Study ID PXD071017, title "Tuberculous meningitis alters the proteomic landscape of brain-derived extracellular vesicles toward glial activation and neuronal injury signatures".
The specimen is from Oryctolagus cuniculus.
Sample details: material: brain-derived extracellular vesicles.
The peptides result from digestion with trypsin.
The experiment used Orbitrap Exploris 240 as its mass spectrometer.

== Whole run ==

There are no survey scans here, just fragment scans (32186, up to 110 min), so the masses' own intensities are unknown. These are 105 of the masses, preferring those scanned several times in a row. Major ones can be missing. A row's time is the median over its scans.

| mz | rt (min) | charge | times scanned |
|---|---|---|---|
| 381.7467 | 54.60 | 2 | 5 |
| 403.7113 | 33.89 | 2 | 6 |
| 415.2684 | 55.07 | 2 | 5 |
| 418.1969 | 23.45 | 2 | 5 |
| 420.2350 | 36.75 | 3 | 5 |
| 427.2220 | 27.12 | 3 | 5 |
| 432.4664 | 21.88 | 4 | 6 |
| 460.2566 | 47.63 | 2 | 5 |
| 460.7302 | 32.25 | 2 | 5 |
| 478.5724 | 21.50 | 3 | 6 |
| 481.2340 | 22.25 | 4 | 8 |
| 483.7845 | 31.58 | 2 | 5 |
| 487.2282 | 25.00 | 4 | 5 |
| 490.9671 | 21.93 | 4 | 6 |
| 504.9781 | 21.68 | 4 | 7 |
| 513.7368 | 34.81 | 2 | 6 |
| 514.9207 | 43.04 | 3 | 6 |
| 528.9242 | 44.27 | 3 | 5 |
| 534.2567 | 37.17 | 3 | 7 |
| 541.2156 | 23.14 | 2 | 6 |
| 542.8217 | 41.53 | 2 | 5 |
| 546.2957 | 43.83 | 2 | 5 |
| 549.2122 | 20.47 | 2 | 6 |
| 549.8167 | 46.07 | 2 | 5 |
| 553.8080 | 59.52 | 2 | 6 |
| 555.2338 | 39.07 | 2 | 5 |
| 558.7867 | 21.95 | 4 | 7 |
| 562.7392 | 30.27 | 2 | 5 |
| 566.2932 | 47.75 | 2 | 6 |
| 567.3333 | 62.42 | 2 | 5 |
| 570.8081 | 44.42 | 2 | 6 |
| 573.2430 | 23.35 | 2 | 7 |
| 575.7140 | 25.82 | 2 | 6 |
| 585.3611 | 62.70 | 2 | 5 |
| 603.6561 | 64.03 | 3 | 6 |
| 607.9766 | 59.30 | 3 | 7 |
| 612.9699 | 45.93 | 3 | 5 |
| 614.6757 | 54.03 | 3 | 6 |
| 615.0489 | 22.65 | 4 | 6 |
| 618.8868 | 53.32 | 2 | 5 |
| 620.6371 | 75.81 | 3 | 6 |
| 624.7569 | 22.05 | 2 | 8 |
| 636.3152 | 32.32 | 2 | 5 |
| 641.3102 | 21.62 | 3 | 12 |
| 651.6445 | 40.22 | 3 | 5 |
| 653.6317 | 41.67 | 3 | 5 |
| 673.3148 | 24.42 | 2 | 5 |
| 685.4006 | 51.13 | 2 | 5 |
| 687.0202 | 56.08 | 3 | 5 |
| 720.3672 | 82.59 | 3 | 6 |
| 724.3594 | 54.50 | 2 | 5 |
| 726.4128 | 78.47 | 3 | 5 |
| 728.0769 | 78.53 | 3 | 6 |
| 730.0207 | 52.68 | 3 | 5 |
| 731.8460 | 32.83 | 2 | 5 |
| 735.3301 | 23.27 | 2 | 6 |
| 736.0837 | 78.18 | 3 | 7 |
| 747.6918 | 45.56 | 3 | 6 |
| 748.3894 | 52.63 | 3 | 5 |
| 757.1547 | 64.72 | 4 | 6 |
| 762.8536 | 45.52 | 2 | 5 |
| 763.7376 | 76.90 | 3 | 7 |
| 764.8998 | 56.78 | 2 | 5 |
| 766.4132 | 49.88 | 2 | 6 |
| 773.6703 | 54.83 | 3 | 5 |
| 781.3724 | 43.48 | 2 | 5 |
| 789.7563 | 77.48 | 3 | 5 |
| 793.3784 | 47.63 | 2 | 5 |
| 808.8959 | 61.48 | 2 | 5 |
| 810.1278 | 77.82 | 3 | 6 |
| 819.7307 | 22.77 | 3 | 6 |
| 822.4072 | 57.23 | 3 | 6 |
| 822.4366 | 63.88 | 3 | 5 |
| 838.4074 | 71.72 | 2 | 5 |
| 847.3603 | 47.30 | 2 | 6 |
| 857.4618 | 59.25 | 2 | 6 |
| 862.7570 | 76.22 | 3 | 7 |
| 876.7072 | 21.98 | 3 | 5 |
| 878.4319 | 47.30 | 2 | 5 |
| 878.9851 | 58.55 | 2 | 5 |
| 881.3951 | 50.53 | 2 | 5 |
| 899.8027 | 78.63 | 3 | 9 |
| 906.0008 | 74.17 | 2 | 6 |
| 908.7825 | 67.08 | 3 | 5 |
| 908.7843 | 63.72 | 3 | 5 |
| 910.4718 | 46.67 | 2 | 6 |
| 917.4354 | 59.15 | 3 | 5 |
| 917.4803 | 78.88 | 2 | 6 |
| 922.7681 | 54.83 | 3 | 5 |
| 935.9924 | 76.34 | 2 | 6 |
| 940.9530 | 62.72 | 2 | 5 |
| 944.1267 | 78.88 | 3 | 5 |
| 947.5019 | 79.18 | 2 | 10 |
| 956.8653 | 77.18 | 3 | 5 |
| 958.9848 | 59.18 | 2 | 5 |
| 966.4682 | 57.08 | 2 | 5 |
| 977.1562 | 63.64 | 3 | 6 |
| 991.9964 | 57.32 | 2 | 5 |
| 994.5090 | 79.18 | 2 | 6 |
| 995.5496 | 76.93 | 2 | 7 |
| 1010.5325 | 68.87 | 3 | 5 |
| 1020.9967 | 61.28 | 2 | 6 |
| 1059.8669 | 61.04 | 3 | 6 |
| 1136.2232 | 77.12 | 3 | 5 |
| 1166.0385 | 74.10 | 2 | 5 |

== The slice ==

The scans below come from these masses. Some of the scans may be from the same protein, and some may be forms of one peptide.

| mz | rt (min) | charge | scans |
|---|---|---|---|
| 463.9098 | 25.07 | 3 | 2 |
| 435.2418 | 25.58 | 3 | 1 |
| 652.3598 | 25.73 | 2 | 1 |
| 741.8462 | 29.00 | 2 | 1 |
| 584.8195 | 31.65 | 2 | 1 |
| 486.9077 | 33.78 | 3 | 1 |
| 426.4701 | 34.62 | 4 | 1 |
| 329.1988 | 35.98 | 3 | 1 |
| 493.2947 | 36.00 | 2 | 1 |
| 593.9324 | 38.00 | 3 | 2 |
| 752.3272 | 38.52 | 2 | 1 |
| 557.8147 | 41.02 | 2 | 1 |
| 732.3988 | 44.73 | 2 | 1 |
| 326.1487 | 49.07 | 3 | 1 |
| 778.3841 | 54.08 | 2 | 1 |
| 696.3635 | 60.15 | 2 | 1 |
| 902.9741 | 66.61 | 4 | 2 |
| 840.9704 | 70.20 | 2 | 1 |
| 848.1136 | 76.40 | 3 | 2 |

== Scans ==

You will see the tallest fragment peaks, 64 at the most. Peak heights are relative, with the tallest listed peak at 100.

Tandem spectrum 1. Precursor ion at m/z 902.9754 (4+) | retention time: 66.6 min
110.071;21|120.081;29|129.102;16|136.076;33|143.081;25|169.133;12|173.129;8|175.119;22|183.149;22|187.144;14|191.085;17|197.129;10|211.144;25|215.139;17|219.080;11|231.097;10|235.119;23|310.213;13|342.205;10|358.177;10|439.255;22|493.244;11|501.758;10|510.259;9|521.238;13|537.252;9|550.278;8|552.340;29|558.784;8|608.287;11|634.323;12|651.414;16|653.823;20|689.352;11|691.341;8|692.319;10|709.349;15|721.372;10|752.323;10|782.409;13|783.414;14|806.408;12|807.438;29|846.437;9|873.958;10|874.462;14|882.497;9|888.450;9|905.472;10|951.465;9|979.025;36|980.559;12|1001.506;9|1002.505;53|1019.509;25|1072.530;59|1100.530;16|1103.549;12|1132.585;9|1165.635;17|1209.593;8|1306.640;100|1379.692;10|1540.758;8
Rank 1: QC[Carbamidomethyl]IVAHPVNPPYYIPLVELVPHPETSPATVDR (prob. 90%)
Source protein: Lambda-crystallin (CRYL1, P14755)
Peaks accounted for:
110.071;21 Imm-H|120.081;29 n/a|129.102;16 n/a|136.076;33 Imm-Y|143.081;25 n/a|169.133;12 int(PV-CO)|173.129;8 n/a|175.119;22 y1|183.149;22 int(IP-CO)|187.144;14 n/a|191.085;17 n/a|197.129;10 int(PV)|211.144;25 int(IP)|215.139;17 n/a|219.080;11 n/a|231.097;10 int(ET)|235.119;23 int(HP)|310.213;13 int(PLV)|342.205;10 int(LVE)|358.177;10 int(PPY)|439.255;22 int(PLVE)|493.244;11 n/a|501.758;10 n/a|510.259;9 b9^2|521.238;13 int(PPYY)|537.252;9 n/a|550.278;8 b10-NH3^2|552.340;29 int(PLVEL)|558.784;8 b10^2|608.287;11 n/a|634.323;12 int(PPYYI)|651.414;16 int(PLVELV)|653.823;20 y12^2|689.352;11 n/a|691.341;8 b6-H2O|692.319;10 b6-NH3|709.349;15 b6|721.372;10 n/a|752.323;10 n/a|782.409;13 n/a|783.414;14 n/a|806.408;12 b7|807.438;29 n/a|846.437;9 y8|873.958;10 y16^2|874.462;14 y16^2 M+1|882.497;9 n/a|888.450;9 b8-NH3|905.472;10 b8|951.465;9 n/a|979.025;36 y18^2|980.559;12 n/a|1001.506;9 b9-H2O|1002.505;53 n/a|1019.509;25 b9|1072.530;59 y10|1100.530;16 n/a|1103.549;12 n/a|1132.585;9 n/a|1165.635;17 n/a|1209.593;8 y11|1306.640;100 y12|1379.692;10 n/a|1540.758;8 n/a

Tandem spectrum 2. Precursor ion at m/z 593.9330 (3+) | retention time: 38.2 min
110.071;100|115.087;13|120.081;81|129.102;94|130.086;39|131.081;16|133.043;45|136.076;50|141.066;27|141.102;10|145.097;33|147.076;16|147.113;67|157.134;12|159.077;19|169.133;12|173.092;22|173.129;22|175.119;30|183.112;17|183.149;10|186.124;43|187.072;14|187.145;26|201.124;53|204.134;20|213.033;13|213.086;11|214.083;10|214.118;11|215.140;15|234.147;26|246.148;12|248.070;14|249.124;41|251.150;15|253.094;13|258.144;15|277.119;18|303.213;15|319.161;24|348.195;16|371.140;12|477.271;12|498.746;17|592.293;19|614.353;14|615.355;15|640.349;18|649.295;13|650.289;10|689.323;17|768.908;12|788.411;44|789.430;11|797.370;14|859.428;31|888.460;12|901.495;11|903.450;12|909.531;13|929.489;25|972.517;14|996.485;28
Rank 1: ADNFEYHDPVDGSVSK (prob. 90%)
Source protein: Phosphoglucomutase-1 (PGM1, P00949)
Peaks accounted for:
110.071;100 Imm-H|115.087;13 n/a|120.081;81 Imm-F|129.102;94 y1-H2O|130.086;39 y1-NH3|131.081;16 n/a|133.043;45 n/a|136.076;50 Imm-Y|141.066;27 n/a|141.102;10 n/a|145.097;33 n/a|147.076;16 n/a|147.113;67 y1|157.134;12 n/a|159.077;19 a2|169.133;12 n/a|173.092;22 n/a|173.129;22 n/a|175.119;30 n/a|183.112;17 n/a|183.149;10 n/a|186.124;43 n/a|187.072;14 b2|187.145;26 n/a|201.124;53 n/a|204.134;20 n/a|213.033;13 n/a|213.086;11 n/a|214.083;10 n/a|214.118;11 n/a|215.140;15 n/a|234.147;26 y2|246.148;12 n/a|248.070;14 n/a|249.124;41 n/a|251.150;15 n/a|253.094;13 n/a|258.144;15 n/a|277.119;18 n/a|303.213;15 n/a|319.161;24 n/a|348.195;16 n/a|371.140;12 n/a|477.271;12 y5|498.746;17 n/a|592.293;19 y6|614.353;14 n/a|615.355;15 n/a|640.349;18 n/a|649.295;13 n/a|650.289;10 n/a|689.323;17 n/a|768.908;12 n/a|788.411;44 y8|789.430;11 n/a|797.370;14 y14^2|859.428;31 n/a|888.460;12 n/a|901.495;11 n/a|903.450;12 y9|909.531;13 n/a|929.489;25 n/a|972.517;14 n/a|996.485;28 n/a

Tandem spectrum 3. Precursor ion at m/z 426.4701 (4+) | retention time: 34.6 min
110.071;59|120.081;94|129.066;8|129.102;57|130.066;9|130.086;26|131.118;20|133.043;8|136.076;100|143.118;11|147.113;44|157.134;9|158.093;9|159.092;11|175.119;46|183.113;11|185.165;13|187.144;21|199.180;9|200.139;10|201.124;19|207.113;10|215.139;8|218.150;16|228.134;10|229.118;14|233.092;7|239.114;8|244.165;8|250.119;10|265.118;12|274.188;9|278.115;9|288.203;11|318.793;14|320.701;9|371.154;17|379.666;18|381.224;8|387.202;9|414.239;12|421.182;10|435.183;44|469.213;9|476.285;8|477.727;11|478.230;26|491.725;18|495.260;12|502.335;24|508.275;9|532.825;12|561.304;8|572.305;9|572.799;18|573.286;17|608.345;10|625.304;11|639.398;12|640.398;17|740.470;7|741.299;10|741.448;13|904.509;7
Rank 1: C[Carbamidomethyl]KAEHDQLLLNYAK (prob. 99%)
Source protein: Lamin-B1 (LMNB1, G1ST69)
Peaks accounted for:
110.071;59 Imm-H|120.081;94 n/a|129.066;8 n/a|129.102;57 y1-H2O|130.066;9 n/a|130.086;26 y1-NH3|131.118;20 n/a|133.043;8 a1|136.076;100 Imm-Y|143.118;11 n/a|147.113;44 y1|157.134;9 n/a|158.093;9 n/a|159.092;11 n/a|175.119;46 n/a|183.113;11 n/a|185.165;13 n/a|187.144;21 n/a|199.180;9 n/a|200.139;10 y2-H2O|201.124;19 y2-NH3|207.113;10 n/a|215.139;8 n/a|218.150;16 y2|228.134;10 n/a|229.118;14 n/a|233.092;7 n/a|239.114;8 n/a|244.165;8 n/a|250.119;10 n/a|265.118;12 n/a|274.188;9 n/a|278.115;9 n/a|288.203;11 n/a|318.793;14 n/a|320.701;9 n/a|371.154;17 b6^2|379.666;18 n/a|381.224;8 n/a|387.202;9 n/a|414.239;12 n/a|421.182;10 n/a|435.183;44 b7^2|469.213;9 n/a|476.285;8 n/a|477.727;11 n/a|478.230;26 y4-NH3|491.725;18 b8^2|495.260;12 y4|502.335;24 n/a|508.275;9 n/a|532.825;12 n/a|561.304;8 n/a|572.305;9 n/a|572.799;18 n/a|573.286;17 n/a|608.345;10 y5|625.304;11 n/a|639.398;12 n/a|640.398;17 n/a|740.470;7 n/a|741.299;10 b6|741.448;13 n/a|904.509;7 n/a

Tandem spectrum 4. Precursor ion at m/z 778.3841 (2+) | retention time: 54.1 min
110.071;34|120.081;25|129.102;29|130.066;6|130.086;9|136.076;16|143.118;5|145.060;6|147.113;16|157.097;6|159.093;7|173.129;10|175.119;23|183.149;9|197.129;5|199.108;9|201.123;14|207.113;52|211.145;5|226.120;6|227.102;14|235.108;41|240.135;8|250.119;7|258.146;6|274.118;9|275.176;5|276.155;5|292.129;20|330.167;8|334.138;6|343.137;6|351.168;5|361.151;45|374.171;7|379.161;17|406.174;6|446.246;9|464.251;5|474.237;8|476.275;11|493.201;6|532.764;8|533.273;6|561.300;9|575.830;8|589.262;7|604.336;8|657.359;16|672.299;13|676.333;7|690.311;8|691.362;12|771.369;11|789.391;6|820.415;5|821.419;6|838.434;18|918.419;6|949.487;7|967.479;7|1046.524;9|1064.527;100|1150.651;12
Rank 1: SFGSIPEFSGATVEK (prob. 99%)
Source protein: Lambda-crystallin (CRYL1, P14755)
Peaks accounted for:
110.071;34 n/a|120.081;25 Imm-F|129.102;29 y1-H2O|130.066;6 n/a|130.086;9 y1-NH3|136.076;16 n/a|143.118;5 n/a|145.060;6 int(GS)|147.113;16 y1|157.097;6 n/a|159.093;7 n/a|173.129;10 int(SI-CO)|175.119;23 n/a|183.149;9 int(IP-CO)|197.129;5 n/a|199.108;9 int(PE-CO)|201.123;14 int(SI)|207.113;52 a2|211.145;5 int(IP)|226.120;6 n/a|227.102;14 int(PE)|235.108;41 b2|240.135;8 n/a|250.119;7 n/a|258.146;6 y2-H2O|274.118;9 b3-H2O|275.176;5 n/a|276.155;5 y2|292.129;20 b3|330.167;8 int(TVE)|334.138;6 n/a|343.137;6 n/a|351.168;5 a4|361.151;45 b4-H2O|374.171;7 int(PEF)|379.161;17 b4|406.174;6 n/a|446.246;9 n/a|464.251;5 n/a|474.237;8 b5-H2O|476.275;11 y4|493.201;6 n/a|532.764;8 y10^2|533.273;6 n/a|561.300;9 n/a|575.830;8 n/a|589.262;7 int(PEFSGA)|604.336;8 y6|657.359;16 n/a|672.299;13 n/a|676.333;7 n/a|690.311;8 n/a|691.362;12 y7|771.369;11 n/a|789.391;6 n/a|820.415;5 y8-H2O|821.419;6 n/a|838.434;18 y8|918.419;6 n/a|949.487;7 n/a|967.479;7 y9|1046.524;9 y10-H2O|1064.527;100 y10|1150.651;12 n/a

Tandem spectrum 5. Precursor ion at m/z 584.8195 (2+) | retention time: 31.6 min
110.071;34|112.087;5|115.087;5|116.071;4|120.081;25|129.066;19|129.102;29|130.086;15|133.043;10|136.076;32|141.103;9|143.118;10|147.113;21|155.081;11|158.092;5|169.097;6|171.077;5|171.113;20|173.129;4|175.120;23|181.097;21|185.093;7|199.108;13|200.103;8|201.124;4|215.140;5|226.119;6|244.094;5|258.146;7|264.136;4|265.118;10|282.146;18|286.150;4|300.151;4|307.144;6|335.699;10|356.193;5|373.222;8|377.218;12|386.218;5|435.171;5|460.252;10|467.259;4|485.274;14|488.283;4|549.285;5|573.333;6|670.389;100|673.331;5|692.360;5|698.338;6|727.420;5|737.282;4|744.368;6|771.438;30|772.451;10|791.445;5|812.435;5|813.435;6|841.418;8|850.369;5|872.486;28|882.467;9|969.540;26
Rank 1: AGAPTTPLSPTR (prob. 99%)
Source protein: Lamin-B1 (LMNB1, G1ST69)
Peaks accounted for:
110.071;34 n/a|112.087;5 Imm-R-NH3|115.087;5 n/a|116.071;4 n/a|120.081;25 n/a|129.066;19 b2|129.102;29 n/a|130.086;15 n/a|133.043;10 n/a|136.076;32 n/a|141.103;9 int(AP-CO)|143.118;10 n/a|147.113;21 n/a|155.081;11 n/a|158.092;5 y1-NH3|169.097;6 int(AP)|171.077;5 n/a|171.113;20 int(PT-CO)|173.129;4 int(LS-CO)|175.120;23 y1|181.097;21 int(PT-H2O)|185.093;7 int(SP)|199.108;13 int(PT)|200.103;8 b3|201.124;4 int(LS)|215.140;5 n/a|226.119;6 int(GAP)|244.094;5 n/a|258.146;7 n/a|264.136;4 n/a|265.118;10 n/a|282.146;18 n/a|286.150;4 n/a|300.151;4 n/a|307.144;6 n/a|335.699;10 y6^2|356.193;5 y3-NH3|373.222;8 y3|377.218;12 y7-H2O^2|386.218;5 y7^2|435.171;5 n/a|460.252;10 y4|467.259;4 n/a|485.274;14 y9^2|488.283;4 n/a|549.285;5 n/a|573.333;6 y5|670.389;100 y6|673.331;5 n/a|692.360;5 n/a|698.338;6 n/a|727.420;5 n/a|737.282;4 n/a|744.368;6 n/a|771.438;30 y7|772.451;10 n/a|791.445;5 n/a|812.435;5 n/a|813.435;6 n/a|841.418;8 n/a|850.369;5 n/a|872.486;28 y8|882.467;9 n/a|969.540;26 y9

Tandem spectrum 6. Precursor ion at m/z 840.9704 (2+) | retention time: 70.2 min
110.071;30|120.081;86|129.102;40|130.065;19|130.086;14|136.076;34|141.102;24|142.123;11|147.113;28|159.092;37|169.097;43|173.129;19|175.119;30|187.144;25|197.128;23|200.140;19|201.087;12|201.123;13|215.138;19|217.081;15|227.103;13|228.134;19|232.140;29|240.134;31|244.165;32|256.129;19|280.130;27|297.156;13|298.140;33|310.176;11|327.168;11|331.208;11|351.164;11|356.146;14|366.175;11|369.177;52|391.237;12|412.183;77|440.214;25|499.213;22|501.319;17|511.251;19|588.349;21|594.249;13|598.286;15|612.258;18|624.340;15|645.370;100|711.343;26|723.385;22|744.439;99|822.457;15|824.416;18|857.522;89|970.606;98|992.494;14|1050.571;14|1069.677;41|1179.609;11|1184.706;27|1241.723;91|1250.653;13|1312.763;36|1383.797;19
Rank 1: [Acetyl]-ASPAAGDVLIVGSGLVGR (prob. 99%)
Source protein: Lambda-crystallin (CRYL1, P14755)
Peaks accounted for:
110.071;30 n/a|120.081;86 n/a|129.102;40 n/a|130.065;19 n/a|130.086;14 n/a|136.076;34 n/a|141.102;24 int(PA-CO)|142.123;11 n/a|147.113;28 n/a|159.092;37 n/a|169.097;43 int(PA)|173.129;19 n/a|175.119;30 y1|187.144;25 n/a|197.128;23 n/a|200.140;19 n/a|201.087;12 b2|201.123;13 n/a|215.138;19 n/a|217.081;15 n/a|227.103;13 n/a|228.134;19 n/a|232.140;29 y2|240.134;31 int(PAA)|244.165;32 n/a|256.129;19 int(SPA)|280.130;27 b3-H2O|297.156;13 int(PAAG)|298.140;33 b3|310.176;11 n/a|327.168;11 int(SPAA)|331.208;11 y3|351.164;11 b4-H2O|356.146;14 n/a|366.175;11 n/a|369.177;52 b4|391.237;12 n/a|412.183;77 int(PAAGD)|440.214;25 b5|499.213;22 n/a|501.319;17 y5|511.251;19 int(PAAGDV)|588.349;21 y6|594.249;13 b7-H2O|598.286;15 n/a|612.258;18 b7|624.340;15 n/a|645.370;100 y7|711.343;26 n/a|723.385;22 n/a|744.439;99 y8|822.457;15 n/a|824.416;18 b9|857.522;89 y9|970.606;98 y10|992.494;14 n/a|1050.571;14 n/a|1069.677;41 y11|1179.609;11 n/a|1184.706;27 y12|1241.723;91 y13|1250.653;13 n/a|1312.763;36 y14|1383.797;19 y15
Likely co-fragmented peptide: ITSEAEDLVANFFPK (2+, m/z 840.92): y1 147.113, b2 215.138, y2 244.165, y3 391.237, y6 723.385, y7 822.457, y10 1179.609

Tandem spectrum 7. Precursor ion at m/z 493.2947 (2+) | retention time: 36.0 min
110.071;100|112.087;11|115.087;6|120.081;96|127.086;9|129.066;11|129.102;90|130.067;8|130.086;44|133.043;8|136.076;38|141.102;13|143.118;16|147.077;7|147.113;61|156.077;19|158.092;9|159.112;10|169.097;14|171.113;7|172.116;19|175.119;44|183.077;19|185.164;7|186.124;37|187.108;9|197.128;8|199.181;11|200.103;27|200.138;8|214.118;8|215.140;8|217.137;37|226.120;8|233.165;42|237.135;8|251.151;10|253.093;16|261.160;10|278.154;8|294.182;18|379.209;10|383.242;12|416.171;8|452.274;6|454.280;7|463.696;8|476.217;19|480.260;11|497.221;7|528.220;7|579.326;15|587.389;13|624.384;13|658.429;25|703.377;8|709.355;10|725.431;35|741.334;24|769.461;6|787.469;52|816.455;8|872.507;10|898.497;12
Rank 1: LFTGLAHVK (prob. 99%)
Source protein: Lambda-crystallin (CRYL1, P14755)
Peaks accounted for:
110.071;100 Imm-H|112.087;11 n/a|115.087;6 n/a|120.081;96 Imm-F|127.086;9 n/a|129.066;11 n/a|129.102;90 y1-H2O|130.067;8 n/a|130.086;44 y1-NH3|133.043;8 n/a|136.076;38 n/a|141.102;13 n/a|143.118;16 n/a|147.077;7 n/a|147.113;61 y1|156.077;19 n/a|158.092;9 n/a|159.112;10 n/a|169.097;14 n/a|171.113;7 n/a|172.116;19 n/a|175.119;44 n/a|183.077;19 n/a|185.164;7 n/a|186.124;37 n/a|187.108;9 n/a|197.128;8 n/a|199.181;11 n/a|200.103;27 n/a|200.138;8 n/a|214.118;8 n/a|215.140;8 n/a|217.137;37 n/a|226.120;8 n/a|233.165;42 a2|237.135;8 n/a|251.151;10 n/a|253.093;16 n/a|261.160;10 b2|278.154;8 n/a|294.182;18 n/a|379.209;10 int(GLAH)|383.242;12 y3|416.171;8 n/a|452.274;6 n/a|454.280;7 y4|463.696;8 n/a|476.217;19 n/a|480.260;11 n/a|497.221;7 n/a|528.220;7 n/a|579.326;15 n/a|587.389;13 n/a|624.384;13 y6|658.429;25 n/a|703.377;8 n/a|709.355;10 n/a|725.431;35 y7|741.334;24 n/a|769.461;6 n/a|787.469;52 n/a|816.455;8 n/a|872.507;10 y8|898.497;12 n/a

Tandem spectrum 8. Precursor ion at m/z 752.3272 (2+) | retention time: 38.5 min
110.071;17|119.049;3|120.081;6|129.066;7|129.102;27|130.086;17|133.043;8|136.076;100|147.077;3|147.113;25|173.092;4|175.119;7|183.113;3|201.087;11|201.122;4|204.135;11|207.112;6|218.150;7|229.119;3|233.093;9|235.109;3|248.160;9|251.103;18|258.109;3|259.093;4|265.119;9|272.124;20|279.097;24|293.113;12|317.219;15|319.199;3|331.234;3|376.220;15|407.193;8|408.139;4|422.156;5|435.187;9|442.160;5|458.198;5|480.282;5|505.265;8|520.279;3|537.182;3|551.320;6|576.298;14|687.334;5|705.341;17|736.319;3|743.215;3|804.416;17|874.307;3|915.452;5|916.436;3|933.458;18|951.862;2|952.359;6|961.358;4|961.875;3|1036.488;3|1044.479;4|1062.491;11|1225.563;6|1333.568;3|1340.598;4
Rank 1: YDYEEVEAEGATK (prob. 99%)
Source protein: Phosphoglucomutase-1 (PGM1, P00949)
Peaks accounted for:
110.071;17 n/a|119.049;3 n/a|120.081;6 n/a|129.066;7 int(GA)|129.102;27 y1-H2O|130.086;17 y1-NH3|133.043;8 n/a|136.076;100 Imm-Y|147.077;3 n/a|147.113;25 y1|173.092;4 int(AT)|175.119;7 n/a|183.113;3 n/a|201.087;11 int(EA)|201.122;4 int(EV-CO)|204.135;11 n/a|207.112;6 n/a|218.150;7 n/a|229.119;3 int(EV)|233.093;9 n/a|235.109;3 n/a|248.160;9 y2|251.103;18 a2|258.109;3 int(AEG)|259.093;4 int(EE)|265.119;9 int(YE-CO)|272.124;20 n/a|279.097;24 b2|293.113;12 int(YE)|317.219;15 n/a|319.199;3 y3|331.234;3 n/a|376.220;15 y4|407.193;8 n/a|408.139;4 int(DYE)|422.156;5 int(YEE)|435.187;9 n/a|442.160;5 b3|458.198;5 n/a|480.282;5 n/a|505.265;8 y5|520.279;3 n/a|537.182;3 int(DYEE)|551.320;6 n/a|576.298;14 y6|687.334;5 y7-H2O|705.341;17 y7|736.319;3 n/a|743.215;3 n/a|804.416;17 y8|874.307;3 n/a|915.452;5 y9-H2O|916.436;3 y9-NH3|933.458;18 y9|951.862;2 n/a|952.359;6 n/a|961.358;4 n/a|961.875;3 n/a|1036.488;3 n/a|1044.479;4 y10-H2O|1062.491;11 y10|1225.563;6 y11|1333.568;3 n/a|1340.598;4 y12

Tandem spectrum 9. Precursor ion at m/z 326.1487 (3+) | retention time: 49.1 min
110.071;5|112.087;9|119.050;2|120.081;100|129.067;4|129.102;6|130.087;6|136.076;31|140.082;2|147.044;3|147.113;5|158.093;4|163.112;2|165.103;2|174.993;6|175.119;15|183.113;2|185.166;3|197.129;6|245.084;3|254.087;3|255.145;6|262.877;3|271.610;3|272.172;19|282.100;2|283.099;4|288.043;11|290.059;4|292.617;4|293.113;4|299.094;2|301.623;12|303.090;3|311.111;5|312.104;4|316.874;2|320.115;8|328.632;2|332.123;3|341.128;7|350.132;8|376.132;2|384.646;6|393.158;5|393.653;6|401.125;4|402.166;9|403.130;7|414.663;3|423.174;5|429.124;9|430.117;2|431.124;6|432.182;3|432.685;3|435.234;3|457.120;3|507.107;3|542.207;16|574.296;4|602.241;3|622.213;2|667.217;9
Rank 1: FAC[Carbamidomethyl]YYPR (prob. 85%); alternatively something unlisted (prob. 15%)
Source protein: Uncharacterized protein (LOC127488891, G1SS91)
Peaks accounted for:
110.071;5 n/a|112.087;9 Imm-R-NH3|119.050;2 n/a|120.081;100 Imm-F|129.067;4 n/a|129.102;6 n/a|130.087;6 n/a|136.076;31 Imm-Y|140.082;2 n/a|147.044;3 n/a|147.113;5 n/a|158.093;4 y1-NH3|163.112;2 n/a|165.103;2 n/a|174.993;6 n/a|175.119;15 y1|183.113;2 n/a|185.166;3 n/a|197.129;6 n/a|245.084;3 n/a|254.087;3 n/a|255.145;6 y2-NH3|262.877;3 n/a|271.610;3 n/a|272.172;19 y2|282.100;2 n/a|283.099;4 n/a|288.043;11 n/a|290.059;4 n/a|292.617;4 n/a|293.113;4 n/a|299.094;2 n/a|301.623;12 n/a|303.090;3 n/a|311.111;5 n/a|312.104;4 n/a|316.874;2 n/a|320.115;8 n/a|328.632;2 n/a|332.123;3 n/a|341.128;7 n/a|350.132;8 n/a|376.132;2 n/a|384.646;6 n/a|393.158;5 n/a|393.653;6 n/a|401.125;4 n/a|402.166;9 n/a|403.130;7 n/a|414.663;3 n/a|423.174;5 n/a|429.124;9 n/a|430.117;2 n/a|431.124;6 n/a|432.182;3 n/a|432.685;3 n/a|435.234;3 y3|457.120;3 n/a|507.107;3 n/a|542.207;16 b4|574.296;4 n/a|602.241;3 n/a|622.213;2 n/a|667.217;9 n/a

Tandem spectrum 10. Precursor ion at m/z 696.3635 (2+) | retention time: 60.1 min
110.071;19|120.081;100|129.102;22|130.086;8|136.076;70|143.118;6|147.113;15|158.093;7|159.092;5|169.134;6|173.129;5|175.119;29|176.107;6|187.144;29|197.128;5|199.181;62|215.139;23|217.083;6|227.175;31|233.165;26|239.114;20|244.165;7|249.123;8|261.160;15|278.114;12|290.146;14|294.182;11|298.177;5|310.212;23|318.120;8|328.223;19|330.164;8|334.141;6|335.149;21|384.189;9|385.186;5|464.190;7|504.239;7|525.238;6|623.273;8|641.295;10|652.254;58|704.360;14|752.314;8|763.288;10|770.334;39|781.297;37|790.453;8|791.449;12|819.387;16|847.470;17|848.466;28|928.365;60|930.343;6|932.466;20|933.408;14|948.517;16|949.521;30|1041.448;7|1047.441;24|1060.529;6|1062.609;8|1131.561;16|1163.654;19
Rank 1: IFAQLDSIVDDR (prob. 99%)
Source protein: Lambda-crystallin (CRYL1, P14755)
Peaks accounted for:
110.071;19 n/a|120.081;100 Imm-F|129.102;22 n/a|130.086;8 n/a|136.076;70 n/a|143.118;6 n/a|147.113;15 n/a|158.093;7 y1-NH3|159.092;5 n/a|169.134;6 n/a|173.129;5 n/a|175.119;29 y1|176.107;6 n/a|187.144;29 n/a|197.128;5 n/a|199.181;62 n/a|215.139;23 n/a|217.083;6 n/a|227.175;31 n/a|233.165;26 a2|239.114;20 n/a|244.165;7 n/a|249.123;8 n/a|261.160;15 b2|278.114;12 n/a|290.146;14 y2|294.182;11 n/a|298.177;5 n/a|310.212;23 n/a|318.120;8 n/a|328.223;19 n/a|330.164;8 n/a|334.141;6 n/a|335.149;21 n/a|384.189;9 n/a|385.186;5 n/a|464.190;7 n/a|504.239;7 y4|525.238;6 n/a|623.273;8 n/a|641.295;10 n/a|652.254;58 n/a|704.360;14 y6|752.314;8 n/a|763.288;10 n/a|770.334;39 n/a|781.297;37 n/a|790.453;8 n/a|791.449;12 n/a|819.387;16 y7|847.470;17 n/a|848.466;28 n/a|928.365;60 n/a|930.343;6 n/a|932.466;20 y8|933.408;14 n/a|948.517;16 n/a|949.521;30 n/a|1041.448;7 n/a|1047.441;24 n/a|1060.529;6 y9|1062.609;8 n/a|1131.561;16 y10|1163.654;19 n/a

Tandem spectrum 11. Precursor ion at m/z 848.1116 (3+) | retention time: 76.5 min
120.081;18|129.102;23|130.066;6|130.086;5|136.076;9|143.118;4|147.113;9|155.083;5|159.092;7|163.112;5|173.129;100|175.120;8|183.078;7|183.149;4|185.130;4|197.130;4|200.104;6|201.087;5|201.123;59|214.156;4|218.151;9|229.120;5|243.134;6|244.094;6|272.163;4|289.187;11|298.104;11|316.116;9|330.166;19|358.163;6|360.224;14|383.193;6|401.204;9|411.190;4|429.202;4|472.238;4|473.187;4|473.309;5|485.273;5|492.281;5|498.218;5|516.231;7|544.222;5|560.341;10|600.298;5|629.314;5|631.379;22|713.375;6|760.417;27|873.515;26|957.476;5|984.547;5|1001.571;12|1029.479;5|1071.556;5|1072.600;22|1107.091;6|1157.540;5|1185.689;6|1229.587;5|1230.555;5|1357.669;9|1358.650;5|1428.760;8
Rank 1: SLEADLEDLKDQIAQLEASLAAAK (prob. 99%)
Source protein: Lamin-B1 (LMNB1, G1ST69)
Peaks accounted for:
120.081;18 n/a|129.102;23 y1-H2O|130.066;6 n/a|130.086;5 y1-NH3|136.076;9 n/a|143.118;4 n/a|147.113;9 y1|155.083;5 n/a|159.092;7 n/a|163.112;5 n/a|173.129;100 a2|175.120;8 n/a|183.078;7 int(EA-H2O)|183.149;4 n/a|185.130;4 int(IA)|197.130;4 n/a|200.104;6 int(AQ)|201.087;5 int(EA)|201.123;59 b2|214.156;4 n/a|218.151;9 y2|229.120;5 int(DL)|243.134;6 int(LE)|244.094;6 int(DQ)|272.163;4 y3-NH3|289.187;11 y3|298.104;11 int(EAD-H2O)|316.116;9 int(EAD)|330.166;19 b3|358.163;6 int(DLE)|360.224;14 y4|383.193;6 b4-H2O|401.204;9 b4|411.190;4 n/a|429.202;4 n/a|472.238;4 int(DLKD)|473.187;4 int(DLED)|473.309;5 y5|485.273;5 int(LKDQ)|492.281;5 y10-H2O^2|498.218;5 b5-H2O|516.231;7 b5|544.222;5 n/a|560.341;10 y6|600.298;5 n/a|629.314;5 b6|631.379;22 y7|713.375;6 n/a|760.417;27 y8|873.515;26 y9|957.476;5 n/a|984.547;5 y10-NH3|1001.571;12 y10|1029.479;5 n/a|1071.556;5 y20^2|1072.600;22 y11|1107.091;6 y21^2|1157.540;5 n/a|1185.689;6 y12|1229.587;5 b11|1230.555;5 n/a|1357.669;9 b12|1358.650;5 n/a|1428.760;8 y14

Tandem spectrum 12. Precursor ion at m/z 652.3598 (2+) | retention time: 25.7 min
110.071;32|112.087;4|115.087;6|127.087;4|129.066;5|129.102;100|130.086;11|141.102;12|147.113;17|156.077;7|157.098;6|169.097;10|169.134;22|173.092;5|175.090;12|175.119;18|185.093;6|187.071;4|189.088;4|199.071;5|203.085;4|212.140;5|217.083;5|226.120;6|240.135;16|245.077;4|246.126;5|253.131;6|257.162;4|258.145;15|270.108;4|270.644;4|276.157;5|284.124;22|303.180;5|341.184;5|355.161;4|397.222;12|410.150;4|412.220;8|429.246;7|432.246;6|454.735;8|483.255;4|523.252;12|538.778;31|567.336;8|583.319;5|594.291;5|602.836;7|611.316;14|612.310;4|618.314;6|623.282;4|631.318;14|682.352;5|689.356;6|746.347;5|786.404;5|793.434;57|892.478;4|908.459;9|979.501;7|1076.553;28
Rank 1: KVPADPEHLAAR (prob. 99%)
Source protein: Lambda-crystallin (CRYL1, P14755)
Peaks accounted for:
110.071;32 Imm-H|112.087;4 Imm-R-NH3|115.087;6 n/a|127.087;4 n/a|129.066;5 n/a|129.102;100 n/a|130.086;11 n/a|141.102;12 n/a|147.113;17 n/a|156.077;7 n/a|157.098;6 n/a|169.097;10 n/a|169.134;22 n/a|173.092;5 n/a|175.090;12 n/a|175.119;18 y1|185.093;6 n/a|187.071;4 n/a|189.088;4 n/a|199.071;5 n/a|203.085;4 n/a|212.140;5 n/a|217.083;5 n/a|226.120;6 n/a|240.135;16 n/a|245.077;4 n/a|246.126;5 n/a|253.131;6 n/a|257.162;4 n/a|258.145;15 n/a|270.108;4 n/a|270.644;4 n/a|276.157;5 n/a|284.124;22 int(PAD)|303.180;5 n/a|341.184;5 n/a|355.161;4 n/a|397.222;12 y7^2|410.150;4 n/a|412.220;8 n/a|429.246;7 n/a|432.246;6 n/a|454.735;8 y8^2|483.255;4 n/a|523.252;12 n/a|538.778;31 y10^2|567.336;8 y5|583.319;5 n/a|594.291;5 n/a|602.836;7 n/a|611.316;14 n/a|612.310;4 n/a|618.314;6 n/a|623.282;4 n/a|631.318;14 n/a|682.352;5 n/a|689.356;6 n/a|746.347;5 n/a|786.404;5 n/a|793.434;57 y7|892.478;4 n/a|908.459;9 y8|979.501;7 y9|1076.553;28 y10

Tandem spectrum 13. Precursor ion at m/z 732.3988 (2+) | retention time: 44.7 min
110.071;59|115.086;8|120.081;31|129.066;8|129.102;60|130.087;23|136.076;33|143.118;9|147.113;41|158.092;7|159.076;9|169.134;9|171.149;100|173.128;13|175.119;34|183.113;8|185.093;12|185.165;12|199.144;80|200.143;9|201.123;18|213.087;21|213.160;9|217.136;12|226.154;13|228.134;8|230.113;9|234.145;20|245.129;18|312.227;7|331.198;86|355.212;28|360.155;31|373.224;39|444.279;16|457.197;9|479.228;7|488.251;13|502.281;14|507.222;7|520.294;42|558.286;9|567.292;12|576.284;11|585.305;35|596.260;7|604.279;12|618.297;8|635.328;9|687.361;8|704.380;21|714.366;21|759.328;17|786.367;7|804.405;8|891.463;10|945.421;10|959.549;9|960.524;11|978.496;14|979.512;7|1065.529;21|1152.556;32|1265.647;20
Rank 1: VVLSSSSSC[Carbamidomethyl]LLPSK (prob. 90%)
Source protein: Lambda-crystallin (CRYL1, P14755)
Peaks accounted for:
110.071;59 n/a|115.086;8 n/a|120.081;31 n/a|129.066;8 n/a|129.102;60 y1-H2O|130.087;23 y1-NH3|136.076;33 n/a|143.118;9 n/a|147.113;41 y1|158.092;7 n/a|159.076;9 n/a|169.134;9 n/a|171.149;100 a2|173.128;13 n/a|175.119;34 n/a|183.113;8 n/a|185.093;12 n/a|185.165;12 n/a|199.144;80 b2|200.143;9 n/a|201.123;18 n/a|213.087;21 n/a|213.160;9 n/a|217.136;12 n/a|226.154;13 n/a|228.134;8 n/a|230.113;9 n/a|234.145;20 y2|245.129;18 n/a|312.227;7 b3|331.198;86 y3|355.212;28 n/a|360.155;31 n/a|373.224;39 n/a|444.279;16 y4|457.197;9 n/a|479.228;7 n/a|488.251;13 n/a|502.281;14 n/a|507.222;7 n/a|520.294;42 n/a|558.286;9 n/a|567.292;12 n/a|576.284;11 n/a|585.305;35 n/a|596.260;7 n/a|604.279;12 n/a|618.297;8 n/a|635.328;9 n/a|687.361;8 n/a|704.380;21 n/a|714.366;21 n/a|759.328;17 n/a|786.367;7 n/a|804.405;8 n/a|891.463;10 y8|945.421;10 n/a|959.549;9 n/a|960.524;11 n/a|978.496;14 y9|979.512;7 n/a|1065.529;21 y10|1152.556;32 y11|1265.647;20 y12

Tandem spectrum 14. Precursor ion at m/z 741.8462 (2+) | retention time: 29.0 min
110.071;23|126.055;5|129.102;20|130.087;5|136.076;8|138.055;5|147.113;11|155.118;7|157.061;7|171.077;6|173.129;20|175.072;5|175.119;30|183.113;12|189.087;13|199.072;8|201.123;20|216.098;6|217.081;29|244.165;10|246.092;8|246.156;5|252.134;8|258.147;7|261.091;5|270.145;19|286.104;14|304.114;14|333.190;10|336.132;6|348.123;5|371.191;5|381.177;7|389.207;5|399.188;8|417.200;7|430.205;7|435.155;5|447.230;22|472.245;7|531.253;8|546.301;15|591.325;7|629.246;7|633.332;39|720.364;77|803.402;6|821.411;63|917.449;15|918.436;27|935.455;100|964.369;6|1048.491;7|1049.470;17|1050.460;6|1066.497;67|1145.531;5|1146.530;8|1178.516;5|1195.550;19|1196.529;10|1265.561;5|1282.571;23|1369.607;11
Rank 1: LSSEMNTSSVNSAR (prob. 99%)
Source protein: Lamin-B1 (LMNB1, G1ST69)
Peaks accounted for:
110.071;23 n/a|126.055;5 n/a|129.102;20 n/a|130.087;5 n/a|136.076;8 n/a|138.055;5 n/a|147.113;11 n/a|155.118;7 n/a|157.061;7 int(SS-H2O)|171.077;6 int(TS-H2O)|173.129;20 a2|175.072;5 int(SS)|175.119;30 y1|183.113;12 b2-H2O|189.087;13 int(TS)|199.072;8 int(SE-H2O)|201.123;20 b2|216.098;6 int(NT)|217.081;29 int(SE)|244.165;10 n/a|246.092;8 int(MN)|246.156;5 y2|252.134;8 n/a|258.147;7 n/a|261.091;5 int(EM)|270.145;19 b3-H2O|286.104;14 int(SSE-H2O)|304.114;14 int(SSE)|333.190;10 y3|336.132;6 n/a|348.123;5 int(SEM)|371.191;5 n/a|381.177;7 n/a|389.207;5 n/a|399.188;8 b4-H2O|417.200;7 b4|430.205;7 y4-NH3|435.155;5 int(SSEM)|447.230;22 y4|472.245;7 n/a|531.253;8 n/a|546.301;15 y5|591.325;7 n/a|629.246;7 n/a|633.332;39 y6|720.364;77 y7|803.402;6 y8-H2O|821.411;63 y8|917.449;15 y9-H2O|918.436;27 y9-NH3|935.455;100 y9|964.369;6 n/a|1048.491;7 y10-H2O|1049.470;17 y10-NH3|1050.460;6 n/a|1066.497;67 y10|1145.531;5 n/a|1146.530;8 n/a|1178.516;5 y11-NH3|1195.550;19 n/a|1196.529;10 n/a|1265.561;5 n/a|1282.571;23 y12|1369.607;11 y13

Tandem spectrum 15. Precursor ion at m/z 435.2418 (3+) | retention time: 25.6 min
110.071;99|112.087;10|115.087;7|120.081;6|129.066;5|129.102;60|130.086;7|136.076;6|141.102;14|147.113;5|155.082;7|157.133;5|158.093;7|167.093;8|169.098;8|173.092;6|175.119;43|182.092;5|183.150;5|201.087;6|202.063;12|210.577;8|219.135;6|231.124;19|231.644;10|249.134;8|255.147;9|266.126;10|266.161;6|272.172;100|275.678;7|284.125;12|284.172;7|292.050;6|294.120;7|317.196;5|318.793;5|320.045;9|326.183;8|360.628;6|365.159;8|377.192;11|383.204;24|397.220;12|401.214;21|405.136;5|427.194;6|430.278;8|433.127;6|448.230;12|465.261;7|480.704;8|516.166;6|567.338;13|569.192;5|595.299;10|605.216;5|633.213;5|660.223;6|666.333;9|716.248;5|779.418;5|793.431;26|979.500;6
The same neutral mass as scan 12, at another charge and at about the same time. Shared peaks include that scan's y1, y5, y7, y7^2 and y9.
Rank 1: KVPADPEHLAAR (prob. 99%)
Source protein: Lambda-crystallin (CRYL1, P14755)
Peaks accounted for:
110.071;99 Imm-H|112.087;10 Imm-R-NH3|115.087;7 n/a|120.081;6 n/a|129.066;5 n/a|129.102;60 n/a|130.086;7 n/a|136.076;6 n/a|141.102;14 n/a|147.113;5 n/a|155.082;7 n/a|157.133;5 n/a|158.093;7 y1-NH3|167.093;8 n/a|169.098;8 n/a|173.092;6 n/a|175.119;43 y1|182.092;5 n/a|183.150;5 n/a|201.087;6 n/a|202.063;12 n/a|210.577;8 n/a|219.135;6 n/a|231.124;19 n/a|231.644;10 n/a|249.134;8 n/a|255.147;9 n/a|266.126;10 n/a|266.161;6 n/a|272.172;100 n/a|275.678;7 n/a|284.125;12 int(PAD)|284.172;7 y5^2|292.050;6 n/a|294.120;7 n/a|317.196;5 y3|318.793;5 n/a|320.045;9 n/a|326.183;8 n/a|360.628;6 n/a|365.159;8 n/a|377.192;11 n/a|383.204;24 n/a|397.220;12 y7^2|401.214;21 n/a|405.136;5 n/a|427.194;6 n/a|430.278;8 y4|433.127;6 n/a|448.230;12 n/a|465.261;7 n/a|480.704;8 n/a|516.166;6 n/a|567.338;13 y5|569.192;5 n/a|595.299;10 n/a|605.216;5 n/a|633.213;5 n/a|660.223;6 n/a|666.333;9 n/a|716.248;5 n/a|779.418;5 n/a|793.431;26 y7|979.500;6 y9

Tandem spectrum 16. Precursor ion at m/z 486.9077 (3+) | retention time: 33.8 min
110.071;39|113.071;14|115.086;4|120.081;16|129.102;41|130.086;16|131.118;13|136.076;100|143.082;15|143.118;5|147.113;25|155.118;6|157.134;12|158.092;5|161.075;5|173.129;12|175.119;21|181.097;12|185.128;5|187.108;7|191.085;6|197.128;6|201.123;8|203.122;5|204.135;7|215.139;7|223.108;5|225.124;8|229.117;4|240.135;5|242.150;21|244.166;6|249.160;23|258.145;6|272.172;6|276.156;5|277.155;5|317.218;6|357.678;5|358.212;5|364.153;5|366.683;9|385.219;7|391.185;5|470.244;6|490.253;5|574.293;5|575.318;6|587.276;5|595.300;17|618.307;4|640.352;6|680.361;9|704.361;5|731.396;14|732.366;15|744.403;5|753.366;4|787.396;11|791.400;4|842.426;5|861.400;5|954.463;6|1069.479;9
Rank 1: LYIDSYEKDNAK (prob. 99%)
Source protein: Phosphoglucomutase-1 (PGM1, P00949)
Peaks accounted for:
110.071;39 n/a|113.071;14 n/a|115.086;4 n/a|120.081;16 n/a|129.102;41 y1-H2O|130.086;16 y1-NH3|131.118;13 n/a|136.076;100 Imm-Y|143.082;15 n/a|143.118;5 n/a|147.113;25 y1|155.118;6 n/a|157.134;12 n/a|158.092;5 n/a|161.075;5 n/a|173.129;12 n/a|175.119;21 n/a|181.097;12 n/a|185.128;5 n/a|187.108;7 n/a|191.085;6 n/a|197.128;6 n/a|201.123;8 y2-NH3|203.122;5 n/a|204.135;7 n/a|215.139;7 n/a|223.108;5 n/a|225.124;8 n/a|229.117;4 n/a|240.135;5 n/a|242.150;21 n/a|244.166;6 n/a|249.160;23 a2|258.145;6 n/a|272.172;6 n/a|276.156;5 n/a|277.155;5 b2|317.218;6 n/a|357.678;5 n/a|358.212;5 n/a|364.153;5 n/a|366.683;9 n/a|385.219;7 n/a|391.185;5 n/a|470.244;6 n/a|490.253;5 n/a|574.293;5 b5-H2O|575.318;6 y5|587.276;5 n/a|595.300;17 n/a|618.307;4 n/a|640.352;6 n/a|680.361;9 n/a|704.361;5 y6|731.396;14 n/a|732.366;15 n/a|744.403;5 n/a|753.366;4 n/a|787.396;11 n/a|791.400;4 n/a|842.426;5 n/a|861.400;5 n/a|954.463;6 y8|1069.479;9 y9

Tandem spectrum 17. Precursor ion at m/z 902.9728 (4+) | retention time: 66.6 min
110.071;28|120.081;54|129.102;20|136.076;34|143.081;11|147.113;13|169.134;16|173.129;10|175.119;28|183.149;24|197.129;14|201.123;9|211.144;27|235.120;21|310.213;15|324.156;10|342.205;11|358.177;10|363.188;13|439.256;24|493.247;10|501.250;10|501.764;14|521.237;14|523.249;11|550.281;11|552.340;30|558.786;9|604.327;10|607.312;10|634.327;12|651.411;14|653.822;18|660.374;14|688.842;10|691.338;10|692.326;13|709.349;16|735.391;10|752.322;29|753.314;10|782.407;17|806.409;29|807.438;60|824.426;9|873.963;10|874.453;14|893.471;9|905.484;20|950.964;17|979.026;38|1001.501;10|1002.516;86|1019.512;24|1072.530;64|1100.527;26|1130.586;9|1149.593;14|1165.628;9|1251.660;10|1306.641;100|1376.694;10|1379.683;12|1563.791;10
Same precursor as scan 1 and at about the same time. The peaks in common include scan 1's b9, b10^2, y1, y10, y12, y12^2, y16^2 and y18^2.
Rank 1: QC[Carbamidomethyl]IVAHPVNPPYYIPLVELVPHPETSPATVDR (prob. 90%)
Source protein: Lambda-crystallin (CRYL1, P14755)
Peaks accounted for:
110.071;28 Imm-H|120.081;54 n/a|129.102;20 n/a|136.076;34 Imm-Y|143.081;11 n/a|147.113;13 n/a|169.134;16 n/a|173.129;10 n/a|175.119;28 y1|183.149;24 n/a|197.129;14 n/a|201.123;9 n/a|211.144;27 n/a|235.120;21 n/a|310.213;15 int(PLV)|324.156;10 n/a|342.205;11 int(LVE)|358.177;10 int(PPY)|363.188;13 n/a|439.256;24 int(PLVE)|493.247;10 n/a|501.250;10 b4|501.764;14 n/a|521.237;14 int(PPYY)|523.249;11 n/a|550.281;11 n/a|552.340;30 int(PLVEL)|558.786;9 b10^2|604.327;10 n/a|607.312;10 b11^2|634.327;12 int(PPYYI)|651.411;14 int(PLVELV)|653.822;18 y12^2|660.374;14 n/a|688.842;10 b12^2|691.338;10 b6-H2O|692.326;13 b6-NH3|709.349;16 b6|735.391;10 n/a|752.322;29 n/a|753.314;10 n/a|782.407;17 n/a|806.409;29 b7|807.438;60 n/a|824.426;9 y15^2|873.963;10 y16^2|874.453;14 n/a|893.471;9 n/a|905.484;20 n/a|950.964;17 n/a|979.026;38 y18^2|1001.501;10 b9-H2O|1002.516;86 n/a|1019.512;24 b9|1072.530;64 y10|1100.527;26 n/a|1130.586;9 n/a|1149.593;14 n/a|1165.628;9 n/a|1251.660;10 n/a|1306.641;100 y12|1376.694;10 b12|1379.683;12 n/a|1563.791;10 n/a

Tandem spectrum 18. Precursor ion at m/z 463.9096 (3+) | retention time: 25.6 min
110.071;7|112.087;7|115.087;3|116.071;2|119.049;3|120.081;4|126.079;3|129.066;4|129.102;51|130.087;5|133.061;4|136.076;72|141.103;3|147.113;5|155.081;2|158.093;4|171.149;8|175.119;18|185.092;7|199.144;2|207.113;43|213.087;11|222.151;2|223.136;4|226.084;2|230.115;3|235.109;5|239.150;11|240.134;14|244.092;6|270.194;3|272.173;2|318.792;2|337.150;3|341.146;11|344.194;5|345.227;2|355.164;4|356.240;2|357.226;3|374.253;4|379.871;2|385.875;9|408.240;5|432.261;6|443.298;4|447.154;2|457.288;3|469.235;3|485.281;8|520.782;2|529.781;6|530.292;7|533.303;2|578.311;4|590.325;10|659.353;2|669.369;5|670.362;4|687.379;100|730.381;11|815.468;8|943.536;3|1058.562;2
Rank 1: AYPDQKPGTSGLR (prob. 99%)
Source protein: Phosphoglucomutase-1 (PGM1, P00949)
Peaks accounted for:
110.071;7 n/a|112.087;7 Imm-R-NH3|115.087;3 n/a|116.071;2 n/a|119.049;3 n/a|120.081;4 n/a|126.079;3 n/a|129.066;4 n/a|129.102;51 n/a|130.087;5 n/a|133.061;4 n/a|136.076;72 Imm-Y|141.103;3 n/a|147.113;5 n/a|155.081;2 int(PG)|158.093;4 y1-NH3|171.149;8 n/a|175.119;18 y1|185.092;7 int(PD-CO)|199.144;2 n/a|207.113;43 a2|213.087;11 int(PD)|222.151;2 n/a|223.136;4 n/a|226.084;2 n/a|230.115;3 n/a|235.109;5 b2|239.150;11 n/a|240.134;14 n/a|244.092;6 int(DQ)|270.194;3 y2-H2O|272.173;2 n/a|318.792;2 n/a|337.150;3 n/a|341.146;11 int(PDQ)|344.194;5 y7^2|345.227;2 y3|355.164;4 n/a|356.240;2 n/a|357.226;3 n/a|374.253;4 n/a|379.871;2 n/a|385.875;9 y11^3|408.240;5 y8^2|432.261;6 y4|443.298;4 n/a|447.154;2 n/a|457.288;3 n/a|469.235;3 n/a|485.281;8 n/a|520.782;2 y10-H2O^2|529.781;6 y10^2|530.292;7 n/a|533.303;2 y5|578.311;4 y11^2|590.325;10 y6|659.353;2 n/a|669.369;5 y7-H2O|670.362;4 y7-NH3|687.379;100 y7|730.381;11 n/a|815.468;8 y8|943.536;3 y9|1058.562;2 y10

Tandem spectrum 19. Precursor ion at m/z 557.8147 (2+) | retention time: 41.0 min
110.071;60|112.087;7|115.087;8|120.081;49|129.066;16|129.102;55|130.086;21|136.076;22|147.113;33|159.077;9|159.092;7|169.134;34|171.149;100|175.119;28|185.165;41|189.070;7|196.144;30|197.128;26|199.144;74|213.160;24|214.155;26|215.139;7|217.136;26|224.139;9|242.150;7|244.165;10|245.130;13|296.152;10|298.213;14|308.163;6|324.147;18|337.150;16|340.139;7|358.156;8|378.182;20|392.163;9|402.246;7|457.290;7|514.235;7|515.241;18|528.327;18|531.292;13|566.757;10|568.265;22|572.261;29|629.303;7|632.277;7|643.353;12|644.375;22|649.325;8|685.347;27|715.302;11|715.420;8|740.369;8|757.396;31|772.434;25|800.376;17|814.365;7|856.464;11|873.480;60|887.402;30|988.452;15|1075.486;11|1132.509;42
Rank 1: QITGALENIR (prob. 99%)
Source protein: Lambda-crystallin (CRYL1, P14755)
Peaks accounted for:
110.071;60 n/a|112.087;7 Imm-R-NH3|115.087;8 n/a|120.081;49 n/a|129.066;16 n/a|129.102;55 n/a|130.086;21 n/a|136.076;22 n/a|147.113;33 n/a|159.077;9 n/a|159.092;7 n/a|169.134;34 n/a|171.149;100 n/a|175.119;28 y1|185.165;41 n/a|189.070;7 n/a|196.144;30 n/a|197.128;26 n/a|199.144;74 n/a|213.160;24 n/a|214.155;26 a2|215.139;7 n/a|217.136;26 n/a|224.139;9 b2-H2O|242.150;7 b2|244.165;10 n/a|245.130;13 n/a|296.152;10 n/a|298.213;14 n/a|308.163;6 n/a|324.147;18 n/a|337.150;16 n/a|340.139;7 n/a|358.156;8 n/a|378.182;20 n/a|392.163;9 n/a|402.246;7 y3|457.290;7 n/a|514.235;7 n/a|515.241;18 n/a|528.327;18 n/a|531.292;13 y4|566.757;10 n/a|568.265;22 n/a|572.261;29 n/a|629.303;7 n/a|632.277;7 n/a|643.353;12 n/a|644.375;22 y5|649.325;8 n/a|685.347;27 n/a|715.302;11 n/a|715.420;8 n/a|740.369;8 n/a|757.396;31 n/a|772.434;25 y7|800.376;17 n/a|814.365;7 n/a|856.464;11 n/a|873.480;60 y8|887.402;30 n/a|988.452;15 n/a|1075.486;11 n/a|1132.509;42 n/a
Likely co-fragmented peptide: VVVLMGSTSDLGHC[Carbamidomethyl]AK (3+, m/z 558.62): y1 147.113, b2 199.144, b3 298.213, y3 378.182, y4 515.241, y5 572.261, y6 685.347, y7 800.376, y8 887.402, y9 988.452, y10 1075.486, y11 1132.509

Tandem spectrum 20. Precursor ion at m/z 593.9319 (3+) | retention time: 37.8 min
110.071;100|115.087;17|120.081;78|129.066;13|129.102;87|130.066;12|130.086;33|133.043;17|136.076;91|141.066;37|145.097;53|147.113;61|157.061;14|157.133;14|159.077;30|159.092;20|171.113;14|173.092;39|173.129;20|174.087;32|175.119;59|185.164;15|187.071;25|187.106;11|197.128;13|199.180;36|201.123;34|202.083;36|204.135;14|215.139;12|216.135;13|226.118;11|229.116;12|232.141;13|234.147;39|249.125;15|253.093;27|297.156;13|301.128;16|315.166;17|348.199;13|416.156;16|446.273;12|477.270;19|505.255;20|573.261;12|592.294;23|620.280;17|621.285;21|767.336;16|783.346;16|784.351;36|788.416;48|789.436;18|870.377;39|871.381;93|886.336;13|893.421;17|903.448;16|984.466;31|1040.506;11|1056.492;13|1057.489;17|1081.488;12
Same precursor as scan 2 and at about the same time. The peaks in common include that scan's b2, y1, y2, y5, y6, y8 and y9.
Rank 1: ADNFEYHDPVDGSVSK (prob. 99%)
Source protein: Phosphoglucomutase-1 (PGM1, P00949)
Peaks accounted for:
110.071;100 Imm-H|115.087;17 n/a|120.081;78 Imm-F|129.066;13 n/a|129.102;87 y1-H2O|130.066;12 n/a|130.086;33 y1-NH3|133.043;17 n/a|136.076;91 Imm-Y|141.066;37 n/a|145.097;53 n/a|147.113;61 y1|157.061;14 n/a|157.133;14 n/a|159.077;30 a2|159.092;20 n/a|171.113;14 n/a|173.092;39 n/a|173.129;20 n/a|174.087;32 n/a|175.119;59 n/a|185.164;15 n/a|187.071;25 b2|187.106;11 n/a|197.128;13 n/a|199.180;36 n/a|201.123;34 n/a|202.083;36 n/a|204.135;14 n/a|215.139;12 n/a|216.135;13 y2-H2O|226.118;11 n/a|229.116;12 n/a|232.141;13 n/a|234.147;39 y2|249.125;15 n/a|253.093;27 n/a|297.156;13 n/a|301.128;16 n/a|315.166;17 n/a|348.199;13 n/a|416.156;16 int(YHD)|446.273;12 n/a|477.270;19 y5|505.255;20 n/a|573.261;12 n/a|592.294;23 y6|620.280;17 n/a|621.285;21 n/a|767.336;16 n/a|783.346;16 n/a|784.351;36 n/a|788.416;48 y8|789.436;18 n/a|870.377;39 n/a|871.381;93 n/a|886.336;13 n/a|893.421;17 n/a|903.448;16 y9|984.466;31 n/a|1040.506;11 y10|1056.492;13 n/a|1057.489;17 n/a|1081.488;12 n/a
Likely co-fragmented peptide: NSLSYDC[Carbamidomethyl]IGR (2+, m/z 592.77): y1 175.119, b2 202.083, y2 232.141, b3 315.166, y4 505.255, y5 620.280, y6 783.346, y7 870.377

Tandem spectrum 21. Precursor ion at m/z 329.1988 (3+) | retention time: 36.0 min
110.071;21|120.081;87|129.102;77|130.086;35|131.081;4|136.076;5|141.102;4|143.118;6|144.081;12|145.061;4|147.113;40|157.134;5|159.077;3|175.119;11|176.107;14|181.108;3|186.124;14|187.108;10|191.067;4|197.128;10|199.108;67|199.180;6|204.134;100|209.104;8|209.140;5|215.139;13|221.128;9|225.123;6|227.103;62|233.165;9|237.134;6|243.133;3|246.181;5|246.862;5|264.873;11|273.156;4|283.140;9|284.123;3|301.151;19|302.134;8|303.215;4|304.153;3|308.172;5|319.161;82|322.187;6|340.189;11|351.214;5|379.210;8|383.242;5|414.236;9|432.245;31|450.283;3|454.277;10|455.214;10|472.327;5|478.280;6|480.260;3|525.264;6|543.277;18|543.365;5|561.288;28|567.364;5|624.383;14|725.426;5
Same neutral mass as scan 7, at another charge and at about the same time. Shared peaks include that scan's y1, y3, y4, y6 and y7.
Rank 1: LFTGLAHVK (prob. 99%)
Source protein: Lambda-crystallin (CRYL1, P14755)
Peaks accounted for:
110.071;21 Imm-H|120.081;87 Imm-F|129.102;77 y1-H2O|130.086;35 y1-NH3|131.081;4 n/a|136.076;5 n/a|141.102;4 n/a|143.118;6 n/a|144.081;12 n/a|145.061;4 n/a|147.113;40 y1|157.134;5 n/a|159.077;3 n/a|175.119;11 n/a|176.107;14 n/a|181.108;3 n/a|186.124;14 n/a|187.108;10 n/a|191.067;4 n/a|197.128;10 n/a|199.108;67 n/a|199.180;6 n/a|204.134;100 n/a|209.104;8 n/a|209.140;5 n/a|215.139;13 n/a|221.128;9 n/a|225.123;6 n/a|227.103;62 n/a|233.165;9 a2|237.134;6 n/a|243.133;3 n/a|246.181;5 y2|246.862;5 n/a|264.873;11 n/a|273.156;4 n/a|283.140;9 n/a|284.123;3 n/a|301.151;19 n/a|302.134;8 n/a|303.215;4 n/a|304.153;3 n/a|308.172;5 int(AHV)|319.161;82 n/a|322.187;6 int(LAH)|340.189;11 n/a|351.214;5 n/a|379.210;8 int(GLAH)|383.242;5 y3|414.236;9 n/a|432.245;31 n/a|450.283;3 n/a|454.277;10 y4|455.214;10 n/a|472.327;5 n/a|478.280;6 n/a|480.260;3 n/a|525.264;6 n/a|543.277;18 n/a|543.365;5 n/a|561.288;28 n/a|567.364;5 y5|624.383;14 y6|725.426;5 y7

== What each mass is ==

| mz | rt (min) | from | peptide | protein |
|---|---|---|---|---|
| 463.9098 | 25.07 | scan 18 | AYPDQKPGTSGLR | PGM1 |
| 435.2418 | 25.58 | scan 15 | KVPADPEHLAAR | CRYL1 |
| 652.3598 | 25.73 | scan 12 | KVPADPEHLAAR | CRYL1 |
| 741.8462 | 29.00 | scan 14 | LSSEMNTSSVNSAR | LMNB1 |
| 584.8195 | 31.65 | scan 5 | AGAPTTPLSPTR | LMNB1 |
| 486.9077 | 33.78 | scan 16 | LYIDSYEKDNAK | PGM1 |
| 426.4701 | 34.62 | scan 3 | C[Carbamidomethyl]KAEHDQLLLNYAK | LMNB1 |
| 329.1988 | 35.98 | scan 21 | LFTGLAHVK | CRYL1 |
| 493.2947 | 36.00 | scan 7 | LFTGLAHVK | CRYL1 |
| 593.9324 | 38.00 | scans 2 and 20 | ADNFEYHDPVDGSVSK | PGM1 |
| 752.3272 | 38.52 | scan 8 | YDYEEVEAEGATK | PGM1 |
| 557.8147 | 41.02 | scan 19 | QITGALENIR | CRYL1 |
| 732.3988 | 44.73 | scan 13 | VVLSSSSSC[Carbamidomethyl]LLPSK | CRYL1 |
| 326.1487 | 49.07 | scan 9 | FAC[Carbamidomethyl]YYPR | Uncharacterized protein (G1SS91) |
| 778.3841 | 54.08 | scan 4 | SFGSIPEFSGATVEK | CRYL1 |
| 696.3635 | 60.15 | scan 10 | IFAQLDSIVDDR | CRYL1 |
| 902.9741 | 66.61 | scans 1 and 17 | QC[Carbamidomethyl]IVAHPVNPPYYIPLVELVPHPETSPATVDR | CRYL1 |
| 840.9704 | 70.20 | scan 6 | [Acetyl]-ASPAAGDVLIVGSGLVGR | CRYL1 |
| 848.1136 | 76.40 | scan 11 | SLEADLEDLKDQIAQLEASLAAAK | LMNB1 |

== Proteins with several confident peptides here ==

- Scans 1, 4, 6, 7, 10, 12, 13, 15, 17, 19 and 21: 8 peptides of Lambda-crystallin (CRYL1, P14755). These scans cover residues 2-19, 41-50, 105-171, 265-279 and 287-298 of its 319 residues.
- Scans 2, 8, 16, 18 and 20: 4 peptides of Phosphoglucomutase-1 (PGM1, P00949). These scans cover residues 11-23, 428-440, 471-486 and 516-527 of its 562 residues.
- Scans 3, 5, 11 and 14: 4 peptides of Lamin-B1 (LMNB1, G1ST69). These scans cover residues 15-26, 110-123, 158-181 and 277-290 of its 609 residues.